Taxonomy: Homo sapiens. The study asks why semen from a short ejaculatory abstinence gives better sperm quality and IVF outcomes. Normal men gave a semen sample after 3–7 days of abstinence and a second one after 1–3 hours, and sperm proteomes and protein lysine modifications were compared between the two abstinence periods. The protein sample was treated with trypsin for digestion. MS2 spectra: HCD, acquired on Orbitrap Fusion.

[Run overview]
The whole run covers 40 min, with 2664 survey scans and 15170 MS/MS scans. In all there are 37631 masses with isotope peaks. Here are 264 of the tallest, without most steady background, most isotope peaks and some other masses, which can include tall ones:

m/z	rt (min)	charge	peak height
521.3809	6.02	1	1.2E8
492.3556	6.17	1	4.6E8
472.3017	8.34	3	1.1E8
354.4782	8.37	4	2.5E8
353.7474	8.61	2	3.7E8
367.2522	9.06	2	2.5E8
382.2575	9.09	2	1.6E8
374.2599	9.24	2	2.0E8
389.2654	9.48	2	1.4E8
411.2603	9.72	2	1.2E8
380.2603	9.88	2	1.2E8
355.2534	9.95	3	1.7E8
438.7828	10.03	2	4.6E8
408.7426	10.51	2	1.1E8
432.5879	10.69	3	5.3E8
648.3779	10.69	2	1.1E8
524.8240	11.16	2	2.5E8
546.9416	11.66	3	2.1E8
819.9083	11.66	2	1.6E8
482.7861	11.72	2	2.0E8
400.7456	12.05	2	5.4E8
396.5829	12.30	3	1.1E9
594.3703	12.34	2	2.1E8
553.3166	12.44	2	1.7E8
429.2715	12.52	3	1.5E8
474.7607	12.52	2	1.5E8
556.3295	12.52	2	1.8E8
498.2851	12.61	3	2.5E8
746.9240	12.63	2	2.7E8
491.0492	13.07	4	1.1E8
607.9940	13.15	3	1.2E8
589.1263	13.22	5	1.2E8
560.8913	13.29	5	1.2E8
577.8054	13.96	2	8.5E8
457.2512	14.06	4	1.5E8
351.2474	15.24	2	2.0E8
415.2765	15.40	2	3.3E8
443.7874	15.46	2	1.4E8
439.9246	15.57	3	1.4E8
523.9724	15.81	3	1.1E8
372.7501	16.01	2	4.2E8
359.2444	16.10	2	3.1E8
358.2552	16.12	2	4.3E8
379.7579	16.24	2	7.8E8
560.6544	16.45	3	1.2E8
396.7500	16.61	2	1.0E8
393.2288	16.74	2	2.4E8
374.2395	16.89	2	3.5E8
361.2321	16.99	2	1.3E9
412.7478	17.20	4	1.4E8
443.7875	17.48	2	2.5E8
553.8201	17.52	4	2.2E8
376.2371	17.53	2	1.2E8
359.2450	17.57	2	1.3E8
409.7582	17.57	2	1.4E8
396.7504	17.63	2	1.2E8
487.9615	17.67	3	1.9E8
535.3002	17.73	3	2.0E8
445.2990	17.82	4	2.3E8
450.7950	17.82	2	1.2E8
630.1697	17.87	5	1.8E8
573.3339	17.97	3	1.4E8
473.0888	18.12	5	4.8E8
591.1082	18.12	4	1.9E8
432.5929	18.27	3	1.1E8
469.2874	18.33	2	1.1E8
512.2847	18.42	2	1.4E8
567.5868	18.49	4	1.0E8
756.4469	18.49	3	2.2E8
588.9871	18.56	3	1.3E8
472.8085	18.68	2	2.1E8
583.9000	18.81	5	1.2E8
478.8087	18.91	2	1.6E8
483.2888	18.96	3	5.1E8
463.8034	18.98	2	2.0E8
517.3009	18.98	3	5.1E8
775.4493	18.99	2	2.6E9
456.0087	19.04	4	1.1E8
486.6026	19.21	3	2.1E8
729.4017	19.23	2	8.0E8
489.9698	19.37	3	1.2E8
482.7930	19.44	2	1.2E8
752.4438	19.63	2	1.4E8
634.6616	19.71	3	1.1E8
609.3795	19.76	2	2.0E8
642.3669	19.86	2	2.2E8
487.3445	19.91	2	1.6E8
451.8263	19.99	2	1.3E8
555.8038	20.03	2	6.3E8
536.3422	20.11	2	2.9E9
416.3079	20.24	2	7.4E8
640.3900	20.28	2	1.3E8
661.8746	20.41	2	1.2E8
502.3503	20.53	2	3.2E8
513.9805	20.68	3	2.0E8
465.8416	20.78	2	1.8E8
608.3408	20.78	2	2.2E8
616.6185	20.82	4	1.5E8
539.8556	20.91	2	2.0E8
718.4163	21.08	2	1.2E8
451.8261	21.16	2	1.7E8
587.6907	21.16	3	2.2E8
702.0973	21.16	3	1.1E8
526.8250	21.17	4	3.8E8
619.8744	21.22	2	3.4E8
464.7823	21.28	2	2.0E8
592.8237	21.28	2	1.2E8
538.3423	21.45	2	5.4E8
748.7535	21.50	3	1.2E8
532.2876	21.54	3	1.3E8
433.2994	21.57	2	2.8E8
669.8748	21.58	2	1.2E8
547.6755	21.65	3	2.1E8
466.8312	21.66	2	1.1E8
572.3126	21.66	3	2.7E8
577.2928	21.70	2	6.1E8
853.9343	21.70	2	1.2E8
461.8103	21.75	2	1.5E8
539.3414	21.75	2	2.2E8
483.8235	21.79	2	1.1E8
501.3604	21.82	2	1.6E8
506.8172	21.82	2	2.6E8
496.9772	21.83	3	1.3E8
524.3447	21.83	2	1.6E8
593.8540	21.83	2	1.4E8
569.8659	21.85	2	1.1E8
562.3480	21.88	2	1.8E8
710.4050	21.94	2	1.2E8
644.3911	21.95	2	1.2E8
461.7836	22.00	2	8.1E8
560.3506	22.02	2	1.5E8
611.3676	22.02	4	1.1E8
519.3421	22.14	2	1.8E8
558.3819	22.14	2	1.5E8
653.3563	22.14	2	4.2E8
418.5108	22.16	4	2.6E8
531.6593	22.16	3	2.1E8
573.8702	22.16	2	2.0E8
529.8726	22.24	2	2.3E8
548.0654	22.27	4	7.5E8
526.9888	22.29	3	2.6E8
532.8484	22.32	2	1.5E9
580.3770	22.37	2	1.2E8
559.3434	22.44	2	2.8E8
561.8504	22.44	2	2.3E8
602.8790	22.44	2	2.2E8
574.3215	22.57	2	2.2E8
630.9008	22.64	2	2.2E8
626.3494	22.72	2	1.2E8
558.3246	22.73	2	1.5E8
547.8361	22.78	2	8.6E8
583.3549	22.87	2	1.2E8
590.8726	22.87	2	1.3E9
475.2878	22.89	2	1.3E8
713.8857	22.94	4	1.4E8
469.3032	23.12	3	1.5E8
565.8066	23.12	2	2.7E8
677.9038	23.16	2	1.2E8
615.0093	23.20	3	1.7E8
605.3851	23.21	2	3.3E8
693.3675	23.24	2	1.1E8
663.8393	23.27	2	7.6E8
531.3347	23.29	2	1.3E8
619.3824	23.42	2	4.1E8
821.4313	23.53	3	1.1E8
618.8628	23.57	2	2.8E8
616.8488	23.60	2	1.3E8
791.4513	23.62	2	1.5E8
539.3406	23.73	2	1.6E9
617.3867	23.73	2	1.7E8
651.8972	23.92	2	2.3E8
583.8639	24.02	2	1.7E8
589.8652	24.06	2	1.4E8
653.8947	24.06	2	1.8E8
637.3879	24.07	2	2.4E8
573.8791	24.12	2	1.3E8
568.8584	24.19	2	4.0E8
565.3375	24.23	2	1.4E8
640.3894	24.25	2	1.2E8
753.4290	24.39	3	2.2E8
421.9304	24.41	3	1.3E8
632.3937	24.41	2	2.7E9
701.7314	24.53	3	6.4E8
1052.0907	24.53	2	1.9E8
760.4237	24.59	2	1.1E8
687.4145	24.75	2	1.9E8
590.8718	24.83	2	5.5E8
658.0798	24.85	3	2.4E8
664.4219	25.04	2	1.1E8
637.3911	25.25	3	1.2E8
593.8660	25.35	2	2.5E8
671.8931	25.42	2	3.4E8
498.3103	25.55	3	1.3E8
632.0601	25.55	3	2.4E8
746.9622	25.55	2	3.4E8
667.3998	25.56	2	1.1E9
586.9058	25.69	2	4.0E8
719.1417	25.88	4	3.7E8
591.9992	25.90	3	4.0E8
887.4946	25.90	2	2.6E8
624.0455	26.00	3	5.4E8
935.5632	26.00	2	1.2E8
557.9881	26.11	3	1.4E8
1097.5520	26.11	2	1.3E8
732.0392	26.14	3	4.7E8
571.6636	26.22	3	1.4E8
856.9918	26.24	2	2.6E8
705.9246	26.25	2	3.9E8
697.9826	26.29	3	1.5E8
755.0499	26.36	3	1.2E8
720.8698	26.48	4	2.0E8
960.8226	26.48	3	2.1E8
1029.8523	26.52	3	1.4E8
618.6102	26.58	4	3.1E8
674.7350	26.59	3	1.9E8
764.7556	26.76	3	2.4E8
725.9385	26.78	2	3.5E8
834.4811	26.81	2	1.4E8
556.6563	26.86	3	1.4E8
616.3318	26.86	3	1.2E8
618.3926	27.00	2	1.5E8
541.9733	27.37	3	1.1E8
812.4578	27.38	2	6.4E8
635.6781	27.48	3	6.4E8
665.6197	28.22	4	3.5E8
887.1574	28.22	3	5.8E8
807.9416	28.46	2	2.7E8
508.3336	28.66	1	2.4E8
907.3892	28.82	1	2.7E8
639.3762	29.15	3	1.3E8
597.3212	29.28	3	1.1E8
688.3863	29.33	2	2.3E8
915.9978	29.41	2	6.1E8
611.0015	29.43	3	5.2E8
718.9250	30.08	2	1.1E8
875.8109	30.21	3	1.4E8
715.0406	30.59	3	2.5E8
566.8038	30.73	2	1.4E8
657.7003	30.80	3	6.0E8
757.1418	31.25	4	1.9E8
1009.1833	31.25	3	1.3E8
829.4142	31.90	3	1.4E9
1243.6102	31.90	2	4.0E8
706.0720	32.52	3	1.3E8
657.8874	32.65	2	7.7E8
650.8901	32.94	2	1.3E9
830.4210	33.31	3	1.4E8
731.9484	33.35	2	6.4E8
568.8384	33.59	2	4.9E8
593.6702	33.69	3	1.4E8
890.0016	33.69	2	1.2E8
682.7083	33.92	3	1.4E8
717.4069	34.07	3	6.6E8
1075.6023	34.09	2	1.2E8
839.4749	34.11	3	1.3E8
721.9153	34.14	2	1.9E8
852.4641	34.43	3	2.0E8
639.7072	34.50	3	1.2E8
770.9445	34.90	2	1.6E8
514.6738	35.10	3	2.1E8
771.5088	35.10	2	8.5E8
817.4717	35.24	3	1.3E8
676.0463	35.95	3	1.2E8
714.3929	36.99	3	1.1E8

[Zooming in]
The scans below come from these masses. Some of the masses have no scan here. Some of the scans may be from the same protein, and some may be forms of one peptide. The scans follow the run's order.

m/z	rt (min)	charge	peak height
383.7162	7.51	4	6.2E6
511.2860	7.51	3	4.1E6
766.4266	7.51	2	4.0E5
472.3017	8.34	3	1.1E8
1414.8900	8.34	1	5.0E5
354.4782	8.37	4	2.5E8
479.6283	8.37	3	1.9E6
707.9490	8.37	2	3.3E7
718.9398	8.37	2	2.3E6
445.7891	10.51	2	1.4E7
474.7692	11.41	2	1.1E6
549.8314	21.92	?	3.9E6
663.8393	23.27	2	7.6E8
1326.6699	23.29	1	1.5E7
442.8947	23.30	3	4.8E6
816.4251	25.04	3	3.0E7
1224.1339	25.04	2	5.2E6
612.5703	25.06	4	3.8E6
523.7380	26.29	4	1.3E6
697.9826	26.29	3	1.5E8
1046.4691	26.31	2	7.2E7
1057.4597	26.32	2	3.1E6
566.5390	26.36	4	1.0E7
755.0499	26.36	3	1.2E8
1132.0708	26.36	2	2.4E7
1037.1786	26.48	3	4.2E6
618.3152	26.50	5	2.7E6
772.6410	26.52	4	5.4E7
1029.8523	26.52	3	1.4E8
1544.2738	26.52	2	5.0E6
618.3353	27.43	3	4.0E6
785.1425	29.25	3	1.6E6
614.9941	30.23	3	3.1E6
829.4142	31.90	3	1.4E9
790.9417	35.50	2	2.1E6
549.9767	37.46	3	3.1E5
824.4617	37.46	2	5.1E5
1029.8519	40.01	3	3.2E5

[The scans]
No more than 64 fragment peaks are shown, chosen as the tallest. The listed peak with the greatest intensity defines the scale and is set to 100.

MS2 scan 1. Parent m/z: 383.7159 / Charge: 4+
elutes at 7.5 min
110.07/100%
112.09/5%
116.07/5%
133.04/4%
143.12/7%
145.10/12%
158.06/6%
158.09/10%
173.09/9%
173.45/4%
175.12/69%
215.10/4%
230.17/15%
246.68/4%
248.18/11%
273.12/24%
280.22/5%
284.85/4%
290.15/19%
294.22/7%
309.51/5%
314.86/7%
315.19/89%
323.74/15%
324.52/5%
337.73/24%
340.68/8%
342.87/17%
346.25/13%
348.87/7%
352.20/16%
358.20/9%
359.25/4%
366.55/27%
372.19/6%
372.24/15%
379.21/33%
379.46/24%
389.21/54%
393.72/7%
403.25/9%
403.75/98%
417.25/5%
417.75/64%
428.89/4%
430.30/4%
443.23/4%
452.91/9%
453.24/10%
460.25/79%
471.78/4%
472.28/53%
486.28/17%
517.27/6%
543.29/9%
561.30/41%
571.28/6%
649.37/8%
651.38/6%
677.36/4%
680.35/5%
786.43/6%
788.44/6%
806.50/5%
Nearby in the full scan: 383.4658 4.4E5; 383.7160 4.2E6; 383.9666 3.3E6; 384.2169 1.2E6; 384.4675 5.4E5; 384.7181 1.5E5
ID: (tmt)-K(tmt)SC(cam)HTAVDR
Est. probability: 99%
Could also be: none
Fragment assignments: 110.07 imm(H), 112.09 imm(R-NH3), 133.04 imm(C(cam)), 145.10 internal-TA-CO, 158.09 y1-NH3, 173.09 internal-TA, 175.12 y1, 215.10 internal-VD, 230.17 cleaved tag, 273.12 y2-NH3, 290.15 y2, 294.22 b1^2, 324.52 b4^3, 337.73 b2^2, 340.68 y6-H2O^2, 358.20 b5^3, 372.19 y3-NH3, 379.21 precursor-H2O^4, 379.46 precursor-H2O^4 isotope, 389.21 y3, 417.75 b3^2, 443.23 y4-NH3, 460.25 y4, 486.28 b4^2, 543.29 y5-H2O, 561.30 y5, 680.35 y6-H2O, 806.50 a3

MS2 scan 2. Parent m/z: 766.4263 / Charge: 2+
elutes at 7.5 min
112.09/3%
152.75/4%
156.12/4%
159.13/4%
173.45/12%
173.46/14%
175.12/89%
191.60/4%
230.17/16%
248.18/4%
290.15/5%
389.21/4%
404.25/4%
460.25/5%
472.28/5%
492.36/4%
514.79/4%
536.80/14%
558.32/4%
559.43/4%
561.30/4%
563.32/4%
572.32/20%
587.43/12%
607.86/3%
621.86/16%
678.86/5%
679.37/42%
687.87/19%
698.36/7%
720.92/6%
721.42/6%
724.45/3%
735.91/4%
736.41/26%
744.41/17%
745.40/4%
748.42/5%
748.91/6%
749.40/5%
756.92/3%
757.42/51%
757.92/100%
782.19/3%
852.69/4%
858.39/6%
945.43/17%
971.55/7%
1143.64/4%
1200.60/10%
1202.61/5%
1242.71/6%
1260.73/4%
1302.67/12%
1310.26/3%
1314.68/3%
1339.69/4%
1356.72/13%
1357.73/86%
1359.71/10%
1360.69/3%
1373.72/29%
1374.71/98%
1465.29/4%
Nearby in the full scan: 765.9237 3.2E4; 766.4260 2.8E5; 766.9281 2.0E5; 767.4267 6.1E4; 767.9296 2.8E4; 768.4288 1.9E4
Same neutral mass as scan 1, at another charge and at about the same time. Shared peaks include that scan's y1, y2, y3, y4 and y5.
ID: (tmt)-K(tmt)SC(cam)HTAVDR
Est. probability: 99%
Could also be: none
Fragment assignments: 112.09 imm(R-NH3), 175.12 y1, 230.17 cleaved tag, 290.15 y2, 389.21 y3, 460.25 y4, 536.80 b5^2, 559.43 a1, 561.30 y5, 563.32 b6-H2O^2, 572.32 b6^2, 587.43 b1, 621.86 b7^2, 679.37 b8^2, 698.36 y6, 757.42 precursor-H2O^2, 757.92 precursor-NH3^2, 858.39 y7, 945.43 y8, 971.55 b4, 1143.64 b6, 1242.71 b7, 1357.73 b8

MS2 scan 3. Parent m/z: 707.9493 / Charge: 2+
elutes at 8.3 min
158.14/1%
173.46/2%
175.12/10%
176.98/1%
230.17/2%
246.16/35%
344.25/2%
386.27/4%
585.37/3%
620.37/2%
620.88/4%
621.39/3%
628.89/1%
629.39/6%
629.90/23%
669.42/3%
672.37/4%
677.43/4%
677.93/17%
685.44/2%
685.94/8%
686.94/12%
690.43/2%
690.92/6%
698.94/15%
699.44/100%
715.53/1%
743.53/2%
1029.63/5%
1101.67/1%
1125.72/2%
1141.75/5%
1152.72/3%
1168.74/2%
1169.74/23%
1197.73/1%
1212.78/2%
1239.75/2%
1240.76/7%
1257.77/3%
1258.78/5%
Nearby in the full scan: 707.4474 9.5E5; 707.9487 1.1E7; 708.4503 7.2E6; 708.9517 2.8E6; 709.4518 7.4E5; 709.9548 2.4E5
ID: (tmt)-RK(tmt)PVTEAR
Est. probability: 95%
Could also be: none
Fragment assignments: 175.12 y1, 230.17 cleaved tag, 246.16 y2, 386.27 b1, 585.37 b6^2, 672.37 y6, 698.94 precursor-H2O^2, 699.44 precursor-NH3^2, 715.53 a2, 743.53 b2, 1029.63 y7, 1141.75 a6, 1152.72 b6-NH3, 1169.74 b6

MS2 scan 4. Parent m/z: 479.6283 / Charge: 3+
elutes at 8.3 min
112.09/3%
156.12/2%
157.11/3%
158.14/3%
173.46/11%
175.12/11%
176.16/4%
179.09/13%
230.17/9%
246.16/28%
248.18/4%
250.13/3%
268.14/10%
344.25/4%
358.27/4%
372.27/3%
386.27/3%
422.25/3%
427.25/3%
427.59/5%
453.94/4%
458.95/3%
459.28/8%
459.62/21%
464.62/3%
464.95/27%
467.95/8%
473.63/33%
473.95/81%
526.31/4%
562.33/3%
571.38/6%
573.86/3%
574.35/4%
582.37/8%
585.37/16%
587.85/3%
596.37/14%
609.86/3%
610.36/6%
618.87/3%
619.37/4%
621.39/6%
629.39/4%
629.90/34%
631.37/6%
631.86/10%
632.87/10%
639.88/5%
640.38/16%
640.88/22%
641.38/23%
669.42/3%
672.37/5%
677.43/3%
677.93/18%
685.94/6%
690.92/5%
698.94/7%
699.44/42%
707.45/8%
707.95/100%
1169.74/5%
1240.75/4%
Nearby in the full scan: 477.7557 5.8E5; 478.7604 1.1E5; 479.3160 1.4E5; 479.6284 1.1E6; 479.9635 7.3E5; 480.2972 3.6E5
ID: no reliable match

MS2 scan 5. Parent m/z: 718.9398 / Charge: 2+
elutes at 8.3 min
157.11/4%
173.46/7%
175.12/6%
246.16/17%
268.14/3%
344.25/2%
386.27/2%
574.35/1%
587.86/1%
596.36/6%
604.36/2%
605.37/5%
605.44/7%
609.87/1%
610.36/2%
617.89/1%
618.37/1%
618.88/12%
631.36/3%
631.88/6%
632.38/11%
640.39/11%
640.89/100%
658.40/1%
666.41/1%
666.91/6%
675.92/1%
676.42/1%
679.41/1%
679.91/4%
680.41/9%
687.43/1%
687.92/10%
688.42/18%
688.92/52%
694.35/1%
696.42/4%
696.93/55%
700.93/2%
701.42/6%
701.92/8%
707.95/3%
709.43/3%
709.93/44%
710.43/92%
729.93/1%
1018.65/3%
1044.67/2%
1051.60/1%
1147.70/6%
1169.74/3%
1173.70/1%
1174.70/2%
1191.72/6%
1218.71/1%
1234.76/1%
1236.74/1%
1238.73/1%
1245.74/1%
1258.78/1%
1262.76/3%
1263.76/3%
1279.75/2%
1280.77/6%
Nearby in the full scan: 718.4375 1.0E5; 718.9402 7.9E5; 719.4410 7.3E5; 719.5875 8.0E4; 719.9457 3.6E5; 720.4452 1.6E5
ID: (tmt)-RK(tmt)PVTEAR with a sodium ion in place of a proton (+21.982 Da) (unlocalised)
Est. probability: 40%
Could also be: anything else, probability 60%
Fragment assignments: 157.11 y1-H2O, 175.12 y1, 246.16 y2, 386.27 b1, 587.86 b6-NH3^2, 596.36 b6^2, 631.88 b7^2, 694.35 y6, 709.93 precursor-H2O^2, 710.43 precursor-NH3^2, 1051.60 y7, 1173.70 b6-H2O, 1174.70 b6-NH3, 1191.72 b6, 1234.76 a7, 1245.74 b7-NH3, 1262.76 b7, 1263.76 b7 isotope

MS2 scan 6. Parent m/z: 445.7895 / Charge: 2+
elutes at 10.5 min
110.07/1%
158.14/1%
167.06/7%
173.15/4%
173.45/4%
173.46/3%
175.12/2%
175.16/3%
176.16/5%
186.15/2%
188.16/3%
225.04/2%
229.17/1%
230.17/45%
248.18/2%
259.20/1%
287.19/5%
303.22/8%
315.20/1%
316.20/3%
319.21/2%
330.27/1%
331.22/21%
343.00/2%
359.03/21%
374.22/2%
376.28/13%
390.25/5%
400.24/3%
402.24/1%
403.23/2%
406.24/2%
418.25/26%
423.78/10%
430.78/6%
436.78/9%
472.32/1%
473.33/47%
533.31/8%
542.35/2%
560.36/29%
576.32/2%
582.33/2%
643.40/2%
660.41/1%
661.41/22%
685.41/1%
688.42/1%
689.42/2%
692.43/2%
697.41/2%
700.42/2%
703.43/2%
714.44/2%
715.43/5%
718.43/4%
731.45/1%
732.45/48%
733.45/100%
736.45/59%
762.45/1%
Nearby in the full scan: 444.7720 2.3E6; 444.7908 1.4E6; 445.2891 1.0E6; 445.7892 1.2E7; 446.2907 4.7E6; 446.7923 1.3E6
ID: unassigned

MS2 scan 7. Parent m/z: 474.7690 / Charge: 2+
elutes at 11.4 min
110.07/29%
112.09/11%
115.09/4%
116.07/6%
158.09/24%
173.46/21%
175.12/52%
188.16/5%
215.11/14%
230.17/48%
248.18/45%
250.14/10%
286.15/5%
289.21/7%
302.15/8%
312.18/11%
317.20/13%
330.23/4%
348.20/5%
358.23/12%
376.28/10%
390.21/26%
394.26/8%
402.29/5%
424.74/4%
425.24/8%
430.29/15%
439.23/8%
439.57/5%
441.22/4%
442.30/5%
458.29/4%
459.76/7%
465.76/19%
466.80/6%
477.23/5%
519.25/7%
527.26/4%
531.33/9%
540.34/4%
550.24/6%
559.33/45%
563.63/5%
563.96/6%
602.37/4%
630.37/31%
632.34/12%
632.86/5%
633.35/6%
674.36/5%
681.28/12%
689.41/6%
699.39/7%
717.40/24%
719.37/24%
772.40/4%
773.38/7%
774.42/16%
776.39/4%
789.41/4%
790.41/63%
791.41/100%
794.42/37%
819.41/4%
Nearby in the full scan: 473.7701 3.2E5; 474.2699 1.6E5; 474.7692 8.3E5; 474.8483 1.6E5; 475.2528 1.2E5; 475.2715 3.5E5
ID: (tmt)-SLEASGR
Est. probability: 99%
Could also be: none
Fragment assignments: 112.09 imm(R-NH3), 158.09 y1-NH3, 175.12 y1, 215.11 y2-NH3, 230.17 cleaved tag, 289.21 a1, 302.15 y3-NH3, 317.20 b1, 390.21 y4, 402.29 a2, 430.29 b2, 465.76 precursor-H2O^2, 519.25 y5, 531.33 a3, 559.33 b3, 602.37 a4, 630.37 b4, 632.34 y6, 689.41 a5, 699.39 b5-H2O, 717.40 b5, 774.42 b6

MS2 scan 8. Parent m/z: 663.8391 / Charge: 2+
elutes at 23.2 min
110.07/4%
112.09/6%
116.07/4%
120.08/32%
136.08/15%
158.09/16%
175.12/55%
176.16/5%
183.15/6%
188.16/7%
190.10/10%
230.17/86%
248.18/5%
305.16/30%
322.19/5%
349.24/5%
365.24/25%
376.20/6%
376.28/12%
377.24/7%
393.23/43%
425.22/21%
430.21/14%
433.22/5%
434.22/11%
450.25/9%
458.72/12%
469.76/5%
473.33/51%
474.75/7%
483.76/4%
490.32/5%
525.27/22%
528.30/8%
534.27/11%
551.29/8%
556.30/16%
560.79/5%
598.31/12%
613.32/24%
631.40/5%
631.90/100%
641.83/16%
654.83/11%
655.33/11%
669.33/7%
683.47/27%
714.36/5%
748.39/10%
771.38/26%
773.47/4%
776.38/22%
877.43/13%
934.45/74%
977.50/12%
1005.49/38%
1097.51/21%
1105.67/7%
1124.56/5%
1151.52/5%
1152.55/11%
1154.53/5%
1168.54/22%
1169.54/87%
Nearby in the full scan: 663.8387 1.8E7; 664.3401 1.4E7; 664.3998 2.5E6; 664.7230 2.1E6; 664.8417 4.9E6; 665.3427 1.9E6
ID: (tmt)-YYGYTGAFR
Est. probability: 99%
Could also be: none
Fragment assignments: 112.09 imm(R-NH3), 120.08 imm(F), 136.08 imm(Y), 158.09 y1-NH3, 175.12 y1, 230.17 cleaved tag, 305.16 y2-NH3, 322.19 y2, 365.24 a1, 376.20 y3-NH3, 393.23 b1, 433.22 y4-NH3, 450.25 y4, 458.72 y8-H2O^2, 528.30 a2, 551.29 y5, 556.30 b2, 613.32 b3, 654.83 precursor-H2O^2, 655.33 precursor-H2O^2 isotope, 714.36 y6, 748.39 a4, 771.38 y7, 776.38 b4, 877.43 b5, 934.45 b6, 977.50 a7, 1005.49 b7

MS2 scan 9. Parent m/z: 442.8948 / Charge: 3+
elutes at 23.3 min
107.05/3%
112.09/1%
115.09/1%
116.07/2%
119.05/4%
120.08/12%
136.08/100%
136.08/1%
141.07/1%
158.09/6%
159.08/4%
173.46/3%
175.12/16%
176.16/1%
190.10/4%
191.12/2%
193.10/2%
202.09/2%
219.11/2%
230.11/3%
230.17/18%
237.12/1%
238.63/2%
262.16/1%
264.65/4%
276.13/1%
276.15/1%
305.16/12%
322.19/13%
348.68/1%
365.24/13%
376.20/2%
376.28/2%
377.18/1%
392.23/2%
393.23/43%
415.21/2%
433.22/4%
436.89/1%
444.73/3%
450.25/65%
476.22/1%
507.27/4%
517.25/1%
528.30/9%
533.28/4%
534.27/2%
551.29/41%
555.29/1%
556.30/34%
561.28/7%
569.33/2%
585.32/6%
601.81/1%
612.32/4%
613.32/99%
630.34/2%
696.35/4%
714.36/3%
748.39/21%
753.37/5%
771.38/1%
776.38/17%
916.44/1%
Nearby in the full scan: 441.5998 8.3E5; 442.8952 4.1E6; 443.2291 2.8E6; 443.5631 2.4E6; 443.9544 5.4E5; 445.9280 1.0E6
The same neutral mass as scan 8, at another charge and at about the same time. The peaks in common include scan 8's b3, b4, y1, y2, y4, y5, y6 and y7.
ID: (tmt)-YYGYTGAFR
Est. probability: 99%
Could also be: none
Fragment assignments: 112.09 imm(R-NH3), 120.08 imm(F), 136.08 imm(Y), 141.07 internal-TG-H2O, 158.09 y1-NH3, 159.08 internal-TG, 175.12 y1, 191.12 internal-AF-CO, 219.11 internal-AF, 230.11 internal-TGA, 230.17 cleaved tag, 276.13 internal-GAF, 276.15 y5^2, 305.16 y2-NH3, 322.19 y2, 348.68 y6-H2O^2, 365.24 a1, 376.20 y3-NH3, 377.18 y7-H2O^2, 393.23 b1, 433.22 y4-NH3, 436.89 precursor-H2O^3, 450.25 y4, 528.30 a2, 533.28 y5-H2O, 534.27 y5-NH3, 551.29 y5, 556.30 b2, 585.32 a3, 613.32 b3, 696.35 y6-H2O, 714.36 y6, 748.39 a4, 753.37 y7-H2O, 771.38 y7, 776.38 b4, 916.44 b6-H2O

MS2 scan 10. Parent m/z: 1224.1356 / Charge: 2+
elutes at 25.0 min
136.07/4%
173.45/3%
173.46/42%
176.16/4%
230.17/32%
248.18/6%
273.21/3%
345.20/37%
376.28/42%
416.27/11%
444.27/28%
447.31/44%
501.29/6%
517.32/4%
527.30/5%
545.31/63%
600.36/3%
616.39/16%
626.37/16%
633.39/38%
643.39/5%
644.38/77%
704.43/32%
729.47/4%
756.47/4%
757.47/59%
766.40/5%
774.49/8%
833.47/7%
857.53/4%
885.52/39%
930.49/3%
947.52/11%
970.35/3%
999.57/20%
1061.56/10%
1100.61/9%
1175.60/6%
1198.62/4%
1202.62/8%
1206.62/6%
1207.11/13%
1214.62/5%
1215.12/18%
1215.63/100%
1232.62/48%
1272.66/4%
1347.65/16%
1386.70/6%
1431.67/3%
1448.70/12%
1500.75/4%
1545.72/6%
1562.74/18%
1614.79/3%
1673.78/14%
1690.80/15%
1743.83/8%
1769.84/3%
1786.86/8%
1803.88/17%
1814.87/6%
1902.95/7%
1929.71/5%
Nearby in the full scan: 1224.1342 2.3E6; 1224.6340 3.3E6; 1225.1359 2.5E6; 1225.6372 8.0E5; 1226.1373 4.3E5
ID: (tmt)-DVTVLQNTDGNNNEAWAK(tmt)
Est. probability: 99%
Could also be: none
Fragment assignments: 230.17 cleaved tag, 345.20 b1, 376.28 y1, 416.27 a2, 444.27 b2, 447.31 y2, 517.32 a3, 527.30 b3-H2O, 545.31 b3, 616.39 a4, 626.37 b4-H2O, 633.39 y3, 644.38 b4, 704.43 y4, 729.47 a5, 757.47 b5, 833.47 y5, 857.53 a6, 885.52 b6, 930.49 y6-NH3, 947.52 y6, 999.57 b7, 1061.56 y7, 1100.61 b8, 1175.60 y8, 1198.62 b9-NH3, 1214.62 y9-H2O, 1215.12 precursor-H2O^2, 1232.62 y9, 1272.66 b10, 1347.65 y10, 1386.70 b11, 1431.67 y11-NH3, 1448.70 y11, 1500.75 b12, 1545.72 y12-NH3, 1562.74 y12, 1614.79 b13, 1673.78 y13-NH3, 1690.80 y13, 1743.83 b14, 1786.86 y14-NH3, 1803.88 y14, 1814.87 b15, 1902.95 y15

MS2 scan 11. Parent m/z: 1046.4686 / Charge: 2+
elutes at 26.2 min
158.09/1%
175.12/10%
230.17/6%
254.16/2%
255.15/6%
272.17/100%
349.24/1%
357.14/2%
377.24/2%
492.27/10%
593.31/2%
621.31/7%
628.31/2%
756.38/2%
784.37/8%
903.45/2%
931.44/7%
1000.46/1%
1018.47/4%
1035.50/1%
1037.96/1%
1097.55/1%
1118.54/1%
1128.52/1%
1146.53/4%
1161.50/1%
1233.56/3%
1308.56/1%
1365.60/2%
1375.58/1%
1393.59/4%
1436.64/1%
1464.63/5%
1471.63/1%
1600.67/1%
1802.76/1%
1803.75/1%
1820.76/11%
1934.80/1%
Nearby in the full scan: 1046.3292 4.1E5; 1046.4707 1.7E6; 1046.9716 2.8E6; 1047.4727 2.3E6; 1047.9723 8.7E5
ID: (tmt)-FDEYFSQSC(cam)APGSDPR
Est. probability: 99%
Could also be: none
Fragment assignments: 158.09 y1-NH3, 175.12 y1, 230.17 cleaved tag, 254.16 y2-H2O, 255.15 y2-NH3, 272.17 y2, 349.24 a1, 357.14 internal-PGSD, 377.24 b1, 492.27 b2, 593.31 a3, 621.31 b3, 628.31 y6, 756.38 a4, 784.37 b4, 903.45 a5, 931.44 b5, 1000.46 b6-H2O, 1018.47 b6, 1037.96 precursor-NH3^2, 1118.54 a7, 1128.52 b7-H2O, 1146.53 b7, 1161.50 y11, 1233.56 b8, 1308.56 y12, 1365.60 a9, 1375.58 b9-H2O, 1393.59 b9, 1436.64 a10, 1464.63 b10, 1471.63 y13, 1600.67 y14, 1802.76 b14-H2O, 1803.75 b14-NH3, 1820.76 b14

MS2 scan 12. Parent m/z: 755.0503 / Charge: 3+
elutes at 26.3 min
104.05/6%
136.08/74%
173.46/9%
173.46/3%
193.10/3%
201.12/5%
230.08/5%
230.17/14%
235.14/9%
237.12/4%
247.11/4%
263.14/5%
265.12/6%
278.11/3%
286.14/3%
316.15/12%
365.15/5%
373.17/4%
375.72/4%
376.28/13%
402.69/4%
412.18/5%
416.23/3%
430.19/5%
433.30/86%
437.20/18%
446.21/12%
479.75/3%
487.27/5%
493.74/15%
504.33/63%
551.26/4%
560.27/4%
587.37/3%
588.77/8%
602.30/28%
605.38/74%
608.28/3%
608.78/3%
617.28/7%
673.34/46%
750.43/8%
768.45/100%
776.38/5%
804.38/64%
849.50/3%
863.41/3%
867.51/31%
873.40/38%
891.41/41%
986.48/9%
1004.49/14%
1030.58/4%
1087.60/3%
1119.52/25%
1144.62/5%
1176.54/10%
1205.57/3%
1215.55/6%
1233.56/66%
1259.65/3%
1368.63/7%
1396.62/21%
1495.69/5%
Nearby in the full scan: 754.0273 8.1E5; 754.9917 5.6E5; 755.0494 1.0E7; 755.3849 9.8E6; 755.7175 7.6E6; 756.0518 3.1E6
ID: (tmt)-GEADAMSLDGGYVYTAGK(tmt)
Est. probability: 99%
Could also be: none
Fragment assignments: 104.05 imm(M), 136.08 imm(Y), 201.12 internal-SL, 230.08 internal-DGG, 230.17 cleaved tag, 235.14 internal-YV-CO, 237.12 internal-YT-CO, 247.11 internal-YT-H2O, 263.14 internal-YV, 265.12 internal-YT, 278.11 internal-GGY, 286.14 internal-LDG, 316.15 internal-SLD, 373.17 internal-SLDG, 375.72 y5-H2O^2, 376.28 y1, 416.23 b2, 433.30 y2, 487.27 b3, 504.33 y3, 587.37 y4-H2O, 602.30 b4, 605.38 y4, 673.34 b5, 750.43 y5-H2O, 768.45 y5, 776.38 a6, 804.38 b6, 849.50 y6-H2O, 863.41 a7, 867.51 y6, 873.40 b7-H2O, 891.41 b7, 986.48 b8-H2O, 1004.49 b8, 1030.58 y7, 1087.60 y8, 1119.52 b9, 1144.62 y9, 1176.54 b10, 1205.57 a11, 1215.55 b11-H2O, 1233.56 b11, 1259.65 y10, 1368.63 a12, 1396.62 b12, 1495.69 b13

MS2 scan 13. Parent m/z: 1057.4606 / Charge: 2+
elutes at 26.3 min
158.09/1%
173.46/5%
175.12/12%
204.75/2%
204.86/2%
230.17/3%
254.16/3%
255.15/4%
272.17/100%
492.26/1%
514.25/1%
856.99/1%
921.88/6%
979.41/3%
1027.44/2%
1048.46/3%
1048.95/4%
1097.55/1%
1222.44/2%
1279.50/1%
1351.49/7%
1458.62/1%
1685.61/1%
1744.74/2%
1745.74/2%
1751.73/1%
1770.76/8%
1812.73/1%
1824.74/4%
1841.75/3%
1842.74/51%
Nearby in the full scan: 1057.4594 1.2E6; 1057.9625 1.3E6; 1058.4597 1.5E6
ID: (tmt)-FDEYFSQSC(cam)APGSDPR plus a sodium ion in place of a proton (+21.982 Da), site not determined
Est. probability: 40%
Could also be: anything else, probability 60%
Fragment assignments: 158.09 y1-NH3, 175.12 y1, 230.17 cleaved tag, 254.16 y2-H2O, 255.15 y2-NH3, 272.17 y2, 514.25 b2, 1048.46 precursor-H2O^2, 1048.95 precursor-NH3^2, 1824.74 b14-H2O, 1842.74 b14

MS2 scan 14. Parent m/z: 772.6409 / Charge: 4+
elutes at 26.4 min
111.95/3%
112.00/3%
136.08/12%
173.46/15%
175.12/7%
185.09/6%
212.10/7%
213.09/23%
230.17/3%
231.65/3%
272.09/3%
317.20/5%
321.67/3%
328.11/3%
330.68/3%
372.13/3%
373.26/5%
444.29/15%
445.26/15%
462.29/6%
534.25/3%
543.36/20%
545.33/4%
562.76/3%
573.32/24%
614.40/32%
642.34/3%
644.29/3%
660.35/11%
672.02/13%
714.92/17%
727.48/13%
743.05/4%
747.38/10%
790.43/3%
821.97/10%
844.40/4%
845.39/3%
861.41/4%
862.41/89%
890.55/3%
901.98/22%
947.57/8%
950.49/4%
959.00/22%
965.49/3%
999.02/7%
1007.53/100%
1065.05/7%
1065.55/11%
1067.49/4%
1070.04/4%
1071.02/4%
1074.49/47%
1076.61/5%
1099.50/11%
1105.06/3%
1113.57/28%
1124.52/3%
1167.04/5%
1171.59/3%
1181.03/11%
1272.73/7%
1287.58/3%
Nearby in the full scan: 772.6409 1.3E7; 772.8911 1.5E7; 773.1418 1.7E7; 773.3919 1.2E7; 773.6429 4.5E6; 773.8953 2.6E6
ID: (tmt)-SQQSSDPDPNC(cam)VDRPVEGYLAVAVVR
Est. probability: 99%
Could also be: none
Fragment assignments: 136.08 imm(Y), 175.12 y1, 185.09 internal-DP-CO, 212.10 internal-PN, 213.09 internal-DP, 230.17 cleaved tag, 317.20 b1, 328.11 internal-DPD, 372.13 internal-PNC(cam), 373.26 y3, 444.29 y4, 445.26 b2, 543.36 y5, 545.33 a3, 573.32 b3, 614.40 y6, 642.34 b4-H2O, 660.35 b4, 672.02 y18^3, 714.92 y13^2, 727.48 y7, 747.38 b5, 821.97 y15^2, 844.40 b6-H2O, 845.39 b6-NH3, 862.41 b6, 890.55 y8, 901.98 y16^2, 947.57 y9, 950.49 y17-NH3^2, 959.00 y17^2, 999.02 y18-NH3^2, 1007.53 y18^2, 1065.05 y19^2, 1065.55 y19^2 isotope, 1074.49 b8, 1076.61 y10, 1099.50 b18^2, 1105.06 y20-NH3^2, 1113.57 y20^2, 1181.03 b19^2, 1272.73 y12

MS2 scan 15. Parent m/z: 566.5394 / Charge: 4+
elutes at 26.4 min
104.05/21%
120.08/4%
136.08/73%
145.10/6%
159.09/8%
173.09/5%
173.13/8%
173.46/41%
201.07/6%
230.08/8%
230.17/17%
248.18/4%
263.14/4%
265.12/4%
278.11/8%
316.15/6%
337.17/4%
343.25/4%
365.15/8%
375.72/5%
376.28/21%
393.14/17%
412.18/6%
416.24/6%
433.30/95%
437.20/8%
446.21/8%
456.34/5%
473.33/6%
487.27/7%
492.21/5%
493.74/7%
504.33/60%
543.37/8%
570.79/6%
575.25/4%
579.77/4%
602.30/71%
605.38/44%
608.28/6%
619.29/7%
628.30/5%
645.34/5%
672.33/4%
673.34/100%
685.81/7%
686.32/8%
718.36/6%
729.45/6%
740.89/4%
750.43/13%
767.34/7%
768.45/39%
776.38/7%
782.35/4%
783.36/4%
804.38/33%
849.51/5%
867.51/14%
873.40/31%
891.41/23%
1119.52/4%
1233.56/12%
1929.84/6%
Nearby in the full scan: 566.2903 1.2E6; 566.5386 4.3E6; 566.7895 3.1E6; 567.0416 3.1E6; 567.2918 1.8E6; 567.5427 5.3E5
Same neutral mass as scan 12, at another charge and at about the same time. The peaks in common include scan 12's b9, b11, y1, y2, y3, y4, y5 and y6.
ID: (tmt)-GEADAMSLDGGYVYTAGK(tmt)
Est. probability: 99%
Could also be: none
Fragment assignments: 104.05 imm(M), 136.08 imm(Y), 145.10 internal-TA-CO, 173.09 internal-TA, 230.08 internal-DGG, 230.17 cleaved tag, 263.14 internal-YV, 265.12 internal-YT, 278.11 internal-GGY, 316.15 internal-SLD, 375.72 y5-H2O^2, 376.28 y1, 393.14 internal-DGGY, 416.24 b2, 433.30 y2, 487.27 b3, 504.33 y3, 602.30 b4, 605.38 y4, 645.34 a5, 673.34 b5, 750.43 y5-H2O, 768.45 y5, 776.38 a6, 804.38 b6, 849.51 y6-H2O, 867.51 y6, 873.40 b7-H2O, 891.41 b7, 1119.52 b9, 1233.56 b11

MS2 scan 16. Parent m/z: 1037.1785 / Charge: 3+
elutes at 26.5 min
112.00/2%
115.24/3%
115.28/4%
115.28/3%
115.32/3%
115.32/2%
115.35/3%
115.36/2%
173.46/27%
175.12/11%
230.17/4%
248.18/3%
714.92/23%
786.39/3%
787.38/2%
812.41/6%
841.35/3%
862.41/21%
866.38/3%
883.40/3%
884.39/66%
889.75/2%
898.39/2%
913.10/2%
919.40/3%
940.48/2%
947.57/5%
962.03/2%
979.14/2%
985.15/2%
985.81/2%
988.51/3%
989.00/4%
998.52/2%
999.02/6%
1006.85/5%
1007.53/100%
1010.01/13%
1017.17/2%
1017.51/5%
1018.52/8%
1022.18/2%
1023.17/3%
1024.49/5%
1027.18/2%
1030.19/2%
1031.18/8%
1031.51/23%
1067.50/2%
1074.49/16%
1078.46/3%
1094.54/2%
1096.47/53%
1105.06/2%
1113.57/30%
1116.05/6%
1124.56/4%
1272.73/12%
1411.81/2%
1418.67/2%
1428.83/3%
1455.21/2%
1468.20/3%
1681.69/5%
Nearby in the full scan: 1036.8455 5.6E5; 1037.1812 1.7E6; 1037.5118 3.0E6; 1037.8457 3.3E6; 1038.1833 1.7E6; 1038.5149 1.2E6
ID: none found

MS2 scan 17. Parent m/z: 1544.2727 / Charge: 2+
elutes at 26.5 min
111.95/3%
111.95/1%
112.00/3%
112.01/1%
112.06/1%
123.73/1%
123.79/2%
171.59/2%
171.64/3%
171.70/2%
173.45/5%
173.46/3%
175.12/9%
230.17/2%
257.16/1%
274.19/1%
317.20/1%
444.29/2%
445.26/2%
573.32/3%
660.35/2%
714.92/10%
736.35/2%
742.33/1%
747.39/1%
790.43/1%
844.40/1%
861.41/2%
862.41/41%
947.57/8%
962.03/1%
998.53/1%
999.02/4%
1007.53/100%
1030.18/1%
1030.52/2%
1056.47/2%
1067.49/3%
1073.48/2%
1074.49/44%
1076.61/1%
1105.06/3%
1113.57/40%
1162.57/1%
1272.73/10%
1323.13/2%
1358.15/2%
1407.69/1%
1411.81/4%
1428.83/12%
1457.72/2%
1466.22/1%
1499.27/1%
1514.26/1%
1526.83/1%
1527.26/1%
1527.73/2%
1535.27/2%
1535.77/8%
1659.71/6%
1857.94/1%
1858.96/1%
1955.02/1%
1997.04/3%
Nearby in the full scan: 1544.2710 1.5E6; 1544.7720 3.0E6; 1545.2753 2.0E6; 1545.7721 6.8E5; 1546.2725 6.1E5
Same neutral mass as scan 14, at another charge and at about the same time. The peaks in common include that scan's y1, y4, y9, y10, y12, y13^2, y18^2 and y20^2.
ID: (tmt)-SQQSSDPDPNC(cam)VDRPVEGYLAVAVVR
Est. probability: 99%
Could also be: none
Fragment assignments: 175.12 y1, 230.17 cleaved tag, 257.16 y2-NH3, 274.19 y2, 317.20 b1, 444.29 y4, 445.26 b2, 573.32 b3, 660.35 b4, 714.92 y13^2, 742.33 internal-PNC(cam)VDR, 747.39 b5, 844.40 b6-H2O, 862.41 b6, 947.57 y9, 998.53 y18-H2O^2, 999.02 y18-NH3^2, 1007.53 y18^2, 1056.47 b8-H2O, 1074.49 b8, 1076.61 y10, 1105.06 y20-NH3^2, 1113.57 y20^2, 1162.57 y21-NH3^2, 1272.73 y12, 1358.15 b23^2, 1407.69 b24^2, 1411.81 y13-NH3, 1428.83 y13, 1526.83 y14-NH3, 1535.27 precursor-H2O^2, 1535.77 precursor-NH3^2, 1659.71 b13, 1997.04 y18-NH3

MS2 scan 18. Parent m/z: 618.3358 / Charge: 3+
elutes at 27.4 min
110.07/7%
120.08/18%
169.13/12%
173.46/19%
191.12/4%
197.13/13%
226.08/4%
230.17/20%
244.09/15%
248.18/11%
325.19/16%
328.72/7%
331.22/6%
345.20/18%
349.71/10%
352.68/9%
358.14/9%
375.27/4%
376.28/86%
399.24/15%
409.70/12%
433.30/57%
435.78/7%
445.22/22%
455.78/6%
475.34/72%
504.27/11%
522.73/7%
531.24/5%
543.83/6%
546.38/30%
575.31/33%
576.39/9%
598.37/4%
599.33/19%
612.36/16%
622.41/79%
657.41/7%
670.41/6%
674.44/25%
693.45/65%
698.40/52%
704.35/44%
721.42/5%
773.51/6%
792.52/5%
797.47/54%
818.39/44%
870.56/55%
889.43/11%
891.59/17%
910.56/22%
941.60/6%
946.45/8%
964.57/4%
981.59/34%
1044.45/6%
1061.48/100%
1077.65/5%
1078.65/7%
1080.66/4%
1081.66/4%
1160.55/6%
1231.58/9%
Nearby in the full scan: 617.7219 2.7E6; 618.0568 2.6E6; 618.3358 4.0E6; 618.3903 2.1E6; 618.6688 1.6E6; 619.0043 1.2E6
ID: no peptide assigned

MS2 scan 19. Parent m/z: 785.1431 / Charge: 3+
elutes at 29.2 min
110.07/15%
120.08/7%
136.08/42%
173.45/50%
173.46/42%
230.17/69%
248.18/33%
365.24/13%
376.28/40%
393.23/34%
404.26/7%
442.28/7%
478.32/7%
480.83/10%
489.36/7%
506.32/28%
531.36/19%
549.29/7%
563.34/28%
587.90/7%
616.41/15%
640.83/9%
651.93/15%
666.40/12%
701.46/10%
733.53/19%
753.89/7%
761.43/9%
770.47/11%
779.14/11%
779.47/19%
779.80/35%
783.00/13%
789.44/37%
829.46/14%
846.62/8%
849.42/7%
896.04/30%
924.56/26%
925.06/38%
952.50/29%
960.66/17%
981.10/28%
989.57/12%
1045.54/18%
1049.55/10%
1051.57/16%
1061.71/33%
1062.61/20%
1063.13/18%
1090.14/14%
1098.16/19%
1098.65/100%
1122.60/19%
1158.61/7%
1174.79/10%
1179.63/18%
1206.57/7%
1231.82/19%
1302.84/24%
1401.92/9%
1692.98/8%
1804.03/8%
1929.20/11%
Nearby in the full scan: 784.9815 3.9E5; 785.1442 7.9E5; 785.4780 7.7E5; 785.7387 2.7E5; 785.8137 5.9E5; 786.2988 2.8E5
ID: (tmt)-YLGPQ(deam)YVAGITNLK(tmt)K(tmt)
Est. probability: 98%
Could also be: none
Fragment assignments: 136.08 imm(Y), 230.17 cleaved tag, 365.24 a1, 376.28 y1, 393.23 b1, 478.32 a2, 480.83 y4^2, 506.32 b2, 531.36 y5^2, 563.34 b3, 587.90 y6^2, 616.41 y7^2, 651.93 y8^2, 701.46 y9^2, 733.53 y2, 761.43 a5, 779.14 precursor-H2O^3, 779.47 precursor-NH3^3, 779.80 precursor-NH3^3 isotope, 783.00 y10^2, 789.44 b5, 846.62 y3, 896.04 y12^2, 924.56 y13^2, 925.06 y13^2 isotope, 952.50 b6, 960.66 y4, 981.10 y14^2, 989.57 b14^2, 1051.57 b7, 1061.71 y5, 1122.60 b8, 1174.79 y6, 1179.63 b9, 1231.82 y7, 1302.84 y8, 1401.92 y9

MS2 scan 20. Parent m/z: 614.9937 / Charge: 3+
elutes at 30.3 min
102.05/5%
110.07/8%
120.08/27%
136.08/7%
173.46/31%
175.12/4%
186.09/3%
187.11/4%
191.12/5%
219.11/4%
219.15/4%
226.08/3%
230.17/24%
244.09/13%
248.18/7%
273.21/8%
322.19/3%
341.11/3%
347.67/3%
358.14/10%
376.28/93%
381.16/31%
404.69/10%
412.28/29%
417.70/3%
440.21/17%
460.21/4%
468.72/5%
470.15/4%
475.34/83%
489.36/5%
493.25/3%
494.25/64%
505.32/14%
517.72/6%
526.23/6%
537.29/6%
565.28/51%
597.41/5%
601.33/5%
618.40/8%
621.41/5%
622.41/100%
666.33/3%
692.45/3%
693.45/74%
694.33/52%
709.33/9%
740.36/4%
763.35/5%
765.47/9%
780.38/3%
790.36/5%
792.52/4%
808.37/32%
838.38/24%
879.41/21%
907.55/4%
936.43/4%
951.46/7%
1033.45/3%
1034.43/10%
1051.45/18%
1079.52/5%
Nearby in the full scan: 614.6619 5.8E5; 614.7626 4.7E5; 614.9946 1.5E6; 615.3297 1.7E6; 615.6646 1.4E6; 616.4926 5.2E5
ID: (tmt)-C(triox)LAENAGDVAFVK(tmt)
Est. probability: 90%
Could also be: none
Fragment assignments: 102.05 imm(E), 120.08 imm(F), 186.09 internal-NA, 191.12 internal-AF-CO, 219.11 internal-AF, 226.08 internal-EN-H2O, 230.17 cleaved tag, 244.09 internal-EN, 358.14 internal-NAGD, 376.28 y1, 381.16 b1, 475.34 y2, 494.25 b2, 537.29 a3, 565.28 b3, 622.41 y3, 666.33 a4, 693.45 y4, 694.33 b4, 780.38 a5, 790.36 b5-H2O, 792.52 y5, 808.37 b5, 879.41 b6, 907.55 y6, 936.43 b7, 1033.45 b8-H2O, 1034.43 b8-NH3, 1051.45 b8

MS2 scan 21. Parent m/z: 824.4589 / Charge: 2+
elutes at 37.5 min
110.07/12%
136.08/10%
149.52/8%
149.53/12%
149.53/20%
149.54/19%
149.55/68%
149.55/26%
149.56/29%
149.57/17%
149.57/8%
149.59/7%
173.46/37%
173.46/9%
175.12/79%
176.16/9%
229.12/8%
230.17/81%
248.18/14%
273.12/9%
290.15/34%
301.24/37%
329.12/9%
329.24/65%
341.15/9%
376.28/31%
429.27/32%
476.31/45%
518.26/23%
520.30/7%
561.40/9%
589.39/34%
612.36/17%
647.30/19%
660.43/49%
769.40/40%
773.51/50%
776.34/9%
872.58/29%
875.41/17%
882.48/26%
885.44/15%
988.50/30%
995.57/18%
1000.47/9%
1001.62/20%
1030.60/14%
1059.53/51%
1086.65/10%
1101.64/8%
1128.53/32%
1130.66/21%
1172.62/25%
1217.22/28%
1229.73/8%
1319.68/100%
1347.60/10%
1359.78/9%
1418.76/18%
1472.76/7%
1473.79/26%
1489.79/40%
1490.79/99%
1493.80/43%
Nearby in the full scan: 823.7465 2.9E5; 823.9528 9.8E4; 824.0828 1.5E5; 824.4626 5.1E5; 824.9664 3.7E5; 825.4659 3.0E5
ID: (tmt)-VFLALVEEVEDR
Est. probability: 99%
Could also be: none
Fragment assignments: 175.12 y1, 229.12 internal-VE, 230.17 cleaved tag, 273.12 y2-NH3, 290.15 y2, 301.24 a1, 329.24 b1, 476.31 b2, 518.26 y4, 561.40 a3, 589.39 b3, 647.30 y5, 660.43 b4, 773.51 b5, 776.34 y6, 872.58 b6, 875.41 y7, 988.50 y8, 1001.62 b7, 1059.53 y9, 1130.66 b8, 1172.62 y10, 1229.73 b9, 1319.68 y11, 1473.79 b11

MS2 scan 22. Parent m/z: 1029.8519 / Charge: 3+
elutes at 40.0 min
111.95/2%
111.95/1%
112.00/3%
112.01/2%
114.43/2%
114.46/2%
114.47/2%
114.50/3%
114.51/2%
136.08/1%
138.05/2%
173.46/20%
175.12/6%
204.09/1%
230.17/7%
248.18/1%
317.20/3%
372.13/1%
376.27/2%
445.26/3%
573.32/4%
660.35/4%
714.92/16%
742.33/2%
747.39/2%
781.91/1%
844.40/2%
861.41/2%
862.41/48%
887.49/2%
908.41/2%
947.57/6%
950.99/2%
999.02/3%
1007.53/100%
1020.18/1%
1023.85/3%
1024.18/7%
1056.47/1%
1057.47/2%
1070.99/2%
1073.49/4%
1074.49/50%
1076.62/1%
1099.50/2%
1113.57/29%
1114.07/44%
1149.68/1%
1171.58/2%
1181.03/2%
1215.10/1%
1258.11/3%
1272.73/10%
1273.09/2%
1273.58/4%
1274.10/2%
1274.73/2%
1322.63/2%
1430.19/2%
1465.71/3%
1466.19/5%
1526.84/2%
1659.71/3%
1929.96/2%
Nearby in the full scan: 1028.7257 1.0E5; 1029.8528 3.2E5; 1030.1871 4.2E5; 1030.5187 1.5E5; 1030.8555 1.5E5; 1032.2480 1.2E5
The same neutral mass as scan 14, at another charge, but 14 min later. The peaks in common include that scan's b19^2, y1, y9, y10, y12, y13^2, y18^2 and y20^2.
ID: (tmt)-SQQSSDPDPNC(cam)VDRPVEGYLAVAVVR
Est. probability: 99%
Could also be: none
Fragment assignments: 136.08 imm(Y), 175.12 y1, 230.17 cleaved tag, 317.20 b1, 372.13 internal-PNC(cam), 445.26 b2, 573.32 b3, 660.35 b4, 714.92 y13^2, 742.33 internal-PNC(cam)VDR, 747.39 b5, 844.40 b6-H2O, 862.41 b6, 908.41 b14^2, 947.57 y9, 999.02 y18-NH3^2, 1007.53 y18^2, 1023.85 precursor-H2O^3, 1024.18 precursor-NH3^3, 1056.47 b8-H2O, 1057.47 b8-NH3, 1070.99 b17^2, 1074.49 b8, 1076.62 y10, 1099.50 b18^2, 1113.57 y20^2, 1114.07 y20^2 isotope, 1181.03 b19^2, 1258.11 y23^2, 1272.73 y12, 1273.09 b21^2, 1273.58 b21^2 isotope, 1322.63 b22^2, 1526.84 y14-NH3, 1659.71 b13

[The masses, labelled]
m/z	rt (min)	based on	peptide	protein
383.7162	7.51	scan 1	(tmt)-K(tmt)SC(cam)HTAVDR	LTF
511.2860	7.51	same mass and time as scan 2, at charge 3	(tmt)-K(tmt)SC(cam)HTAVDR	LTF
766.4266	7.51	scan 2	(tmt)-K(tmt)SC(cam)HTAVDR	LTF
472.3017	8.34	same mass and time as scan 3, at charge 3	(tmt)-RK(tmt)PVTEAR	LTF
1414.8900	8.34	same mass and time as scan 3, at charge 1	(tmt)-RK(tmt)PVTEAR	LTF
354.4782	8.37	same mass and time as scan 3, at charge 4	(tmt)-RK(tmt)PVTEAR	LTF
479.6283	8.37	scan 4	not assigned	-
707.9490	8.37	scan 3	(tmt)-RK(tmt)PVTEAR	LTF
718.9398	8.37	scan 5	(tmt)-RK(tmt)PVTEAR and a sodium ion in place of a proton (+21.982 Da), position not fixed by the fragments (only a guess)	LTF, if the peptide is right
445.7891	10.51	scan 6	not assigned	-
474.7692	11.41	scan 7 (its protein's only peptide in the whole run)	(tmt)-SLEASGR	TOM1 (or a close relative) (rests on one peptide)
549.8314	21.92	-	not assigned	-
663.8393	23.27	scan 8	(tmt)-YYGYTGAFR	LTF (or a close relative)
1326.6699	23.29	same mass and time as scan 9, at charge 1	(tmt)-YYGYTGAFR	LTF (or a close relative)
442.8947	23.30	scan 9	(tmt)-YYGYTGAFR	LTF (or a close relative)
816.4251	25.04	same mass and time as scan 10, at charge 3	(tmt)-DVTVLQNTDGNNNEAWAK(tmt)	LTF
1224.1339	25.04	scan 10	(tmt)-DVTVLQNTDGNNNEAWAK(tmt)	LTF
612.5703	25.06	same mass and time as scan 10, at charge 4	(tmt)-DVTVLQNTDGNNNEAWAK(tmt)	LTF
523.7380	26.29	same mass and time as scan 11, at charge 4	(tmt)-FDEYFSQSC(cam)APGSDPR	LTF
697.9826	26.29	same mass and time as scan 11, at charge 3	(tmt)-FDEYFSQSC(cam)APGSDPR	LTF
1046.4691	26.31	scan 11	(tmt)-FDEYFSQSC(cam)APGSDPR	LTF
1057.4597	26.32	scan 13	(tmt)-FDEYFSQSC(cam)APGSDPR and a sodium ion in place of a proton (+21.982 Da), position not fixed by the fragments (only a guess)	LTF, if the peptide is right
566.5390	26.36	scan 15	(tmt)-GEADAMSLDGGYVYTAGK(tmt)	LTF
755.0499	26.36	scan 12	(tmt)-GEADAMSLDGGYVYTAGK(tmt)	LTF
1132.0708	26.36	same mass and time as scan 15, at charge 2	(tmt)-GEADAMSLDGGYVYTAGK(tmt)	LTF
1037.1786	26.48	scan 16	not assigned	-
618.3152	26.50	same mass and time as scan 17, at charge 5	(tmt)-SQQSSDPDPNC(cam)VDRPVEGYLAVAVVR	LTF
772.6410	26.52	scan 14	(tmt)-SQQSSDPDPNC(cam)VDRPVEGYLAVAVVR	LTF
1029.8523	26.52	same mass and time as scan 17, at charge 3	(tmt)-SQQSSDPDPNC(cam)VDRPVEGYLAVAVVR	LTF
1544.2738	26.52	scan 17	(tmt)-SQQSSDPDPNC(cam)VDRPVEGYLAVAVVR	LTF
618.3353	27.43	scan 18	not assigned	-
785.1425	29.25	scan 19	(tmt)-YLGPQ(deam)YVAGITNLK(tmt)K(tmt)	LTF
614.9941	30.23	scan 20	(tmt)-C(triox)LAENAGDVAFVK(tmt)	LTF
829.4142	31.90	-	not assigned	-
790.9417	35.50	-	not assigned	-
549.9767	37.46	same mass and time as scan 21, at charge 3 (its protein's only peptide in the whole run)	(tmt)-VFLALVEEVEDR	UNC45A (rests on one peptide)
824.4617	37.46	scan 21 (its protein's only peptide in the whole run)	(tmt)-VFLALVEEVEDR	UNC45A (rests on one peptide)
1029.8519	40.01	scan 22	(tmt)-SQQSSDPDPNC(cam)VDRPVEGYLAVAVVR	LTF

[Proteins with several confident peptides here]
- Scans 1, 2, 3, 8, 9, 10, 11, 12, 14, 15, 17, 19, 20 and 22: 9 peptides of Lactotransferrin (LTF, P02788). These scans cover residues 406-423, 436-461, 476-484, 504-519, 544-583, 599-606 and 681-695 of its 710 residues. 1 of the peptides could also come from a close relative. Scans 5 and 13 may belong here too.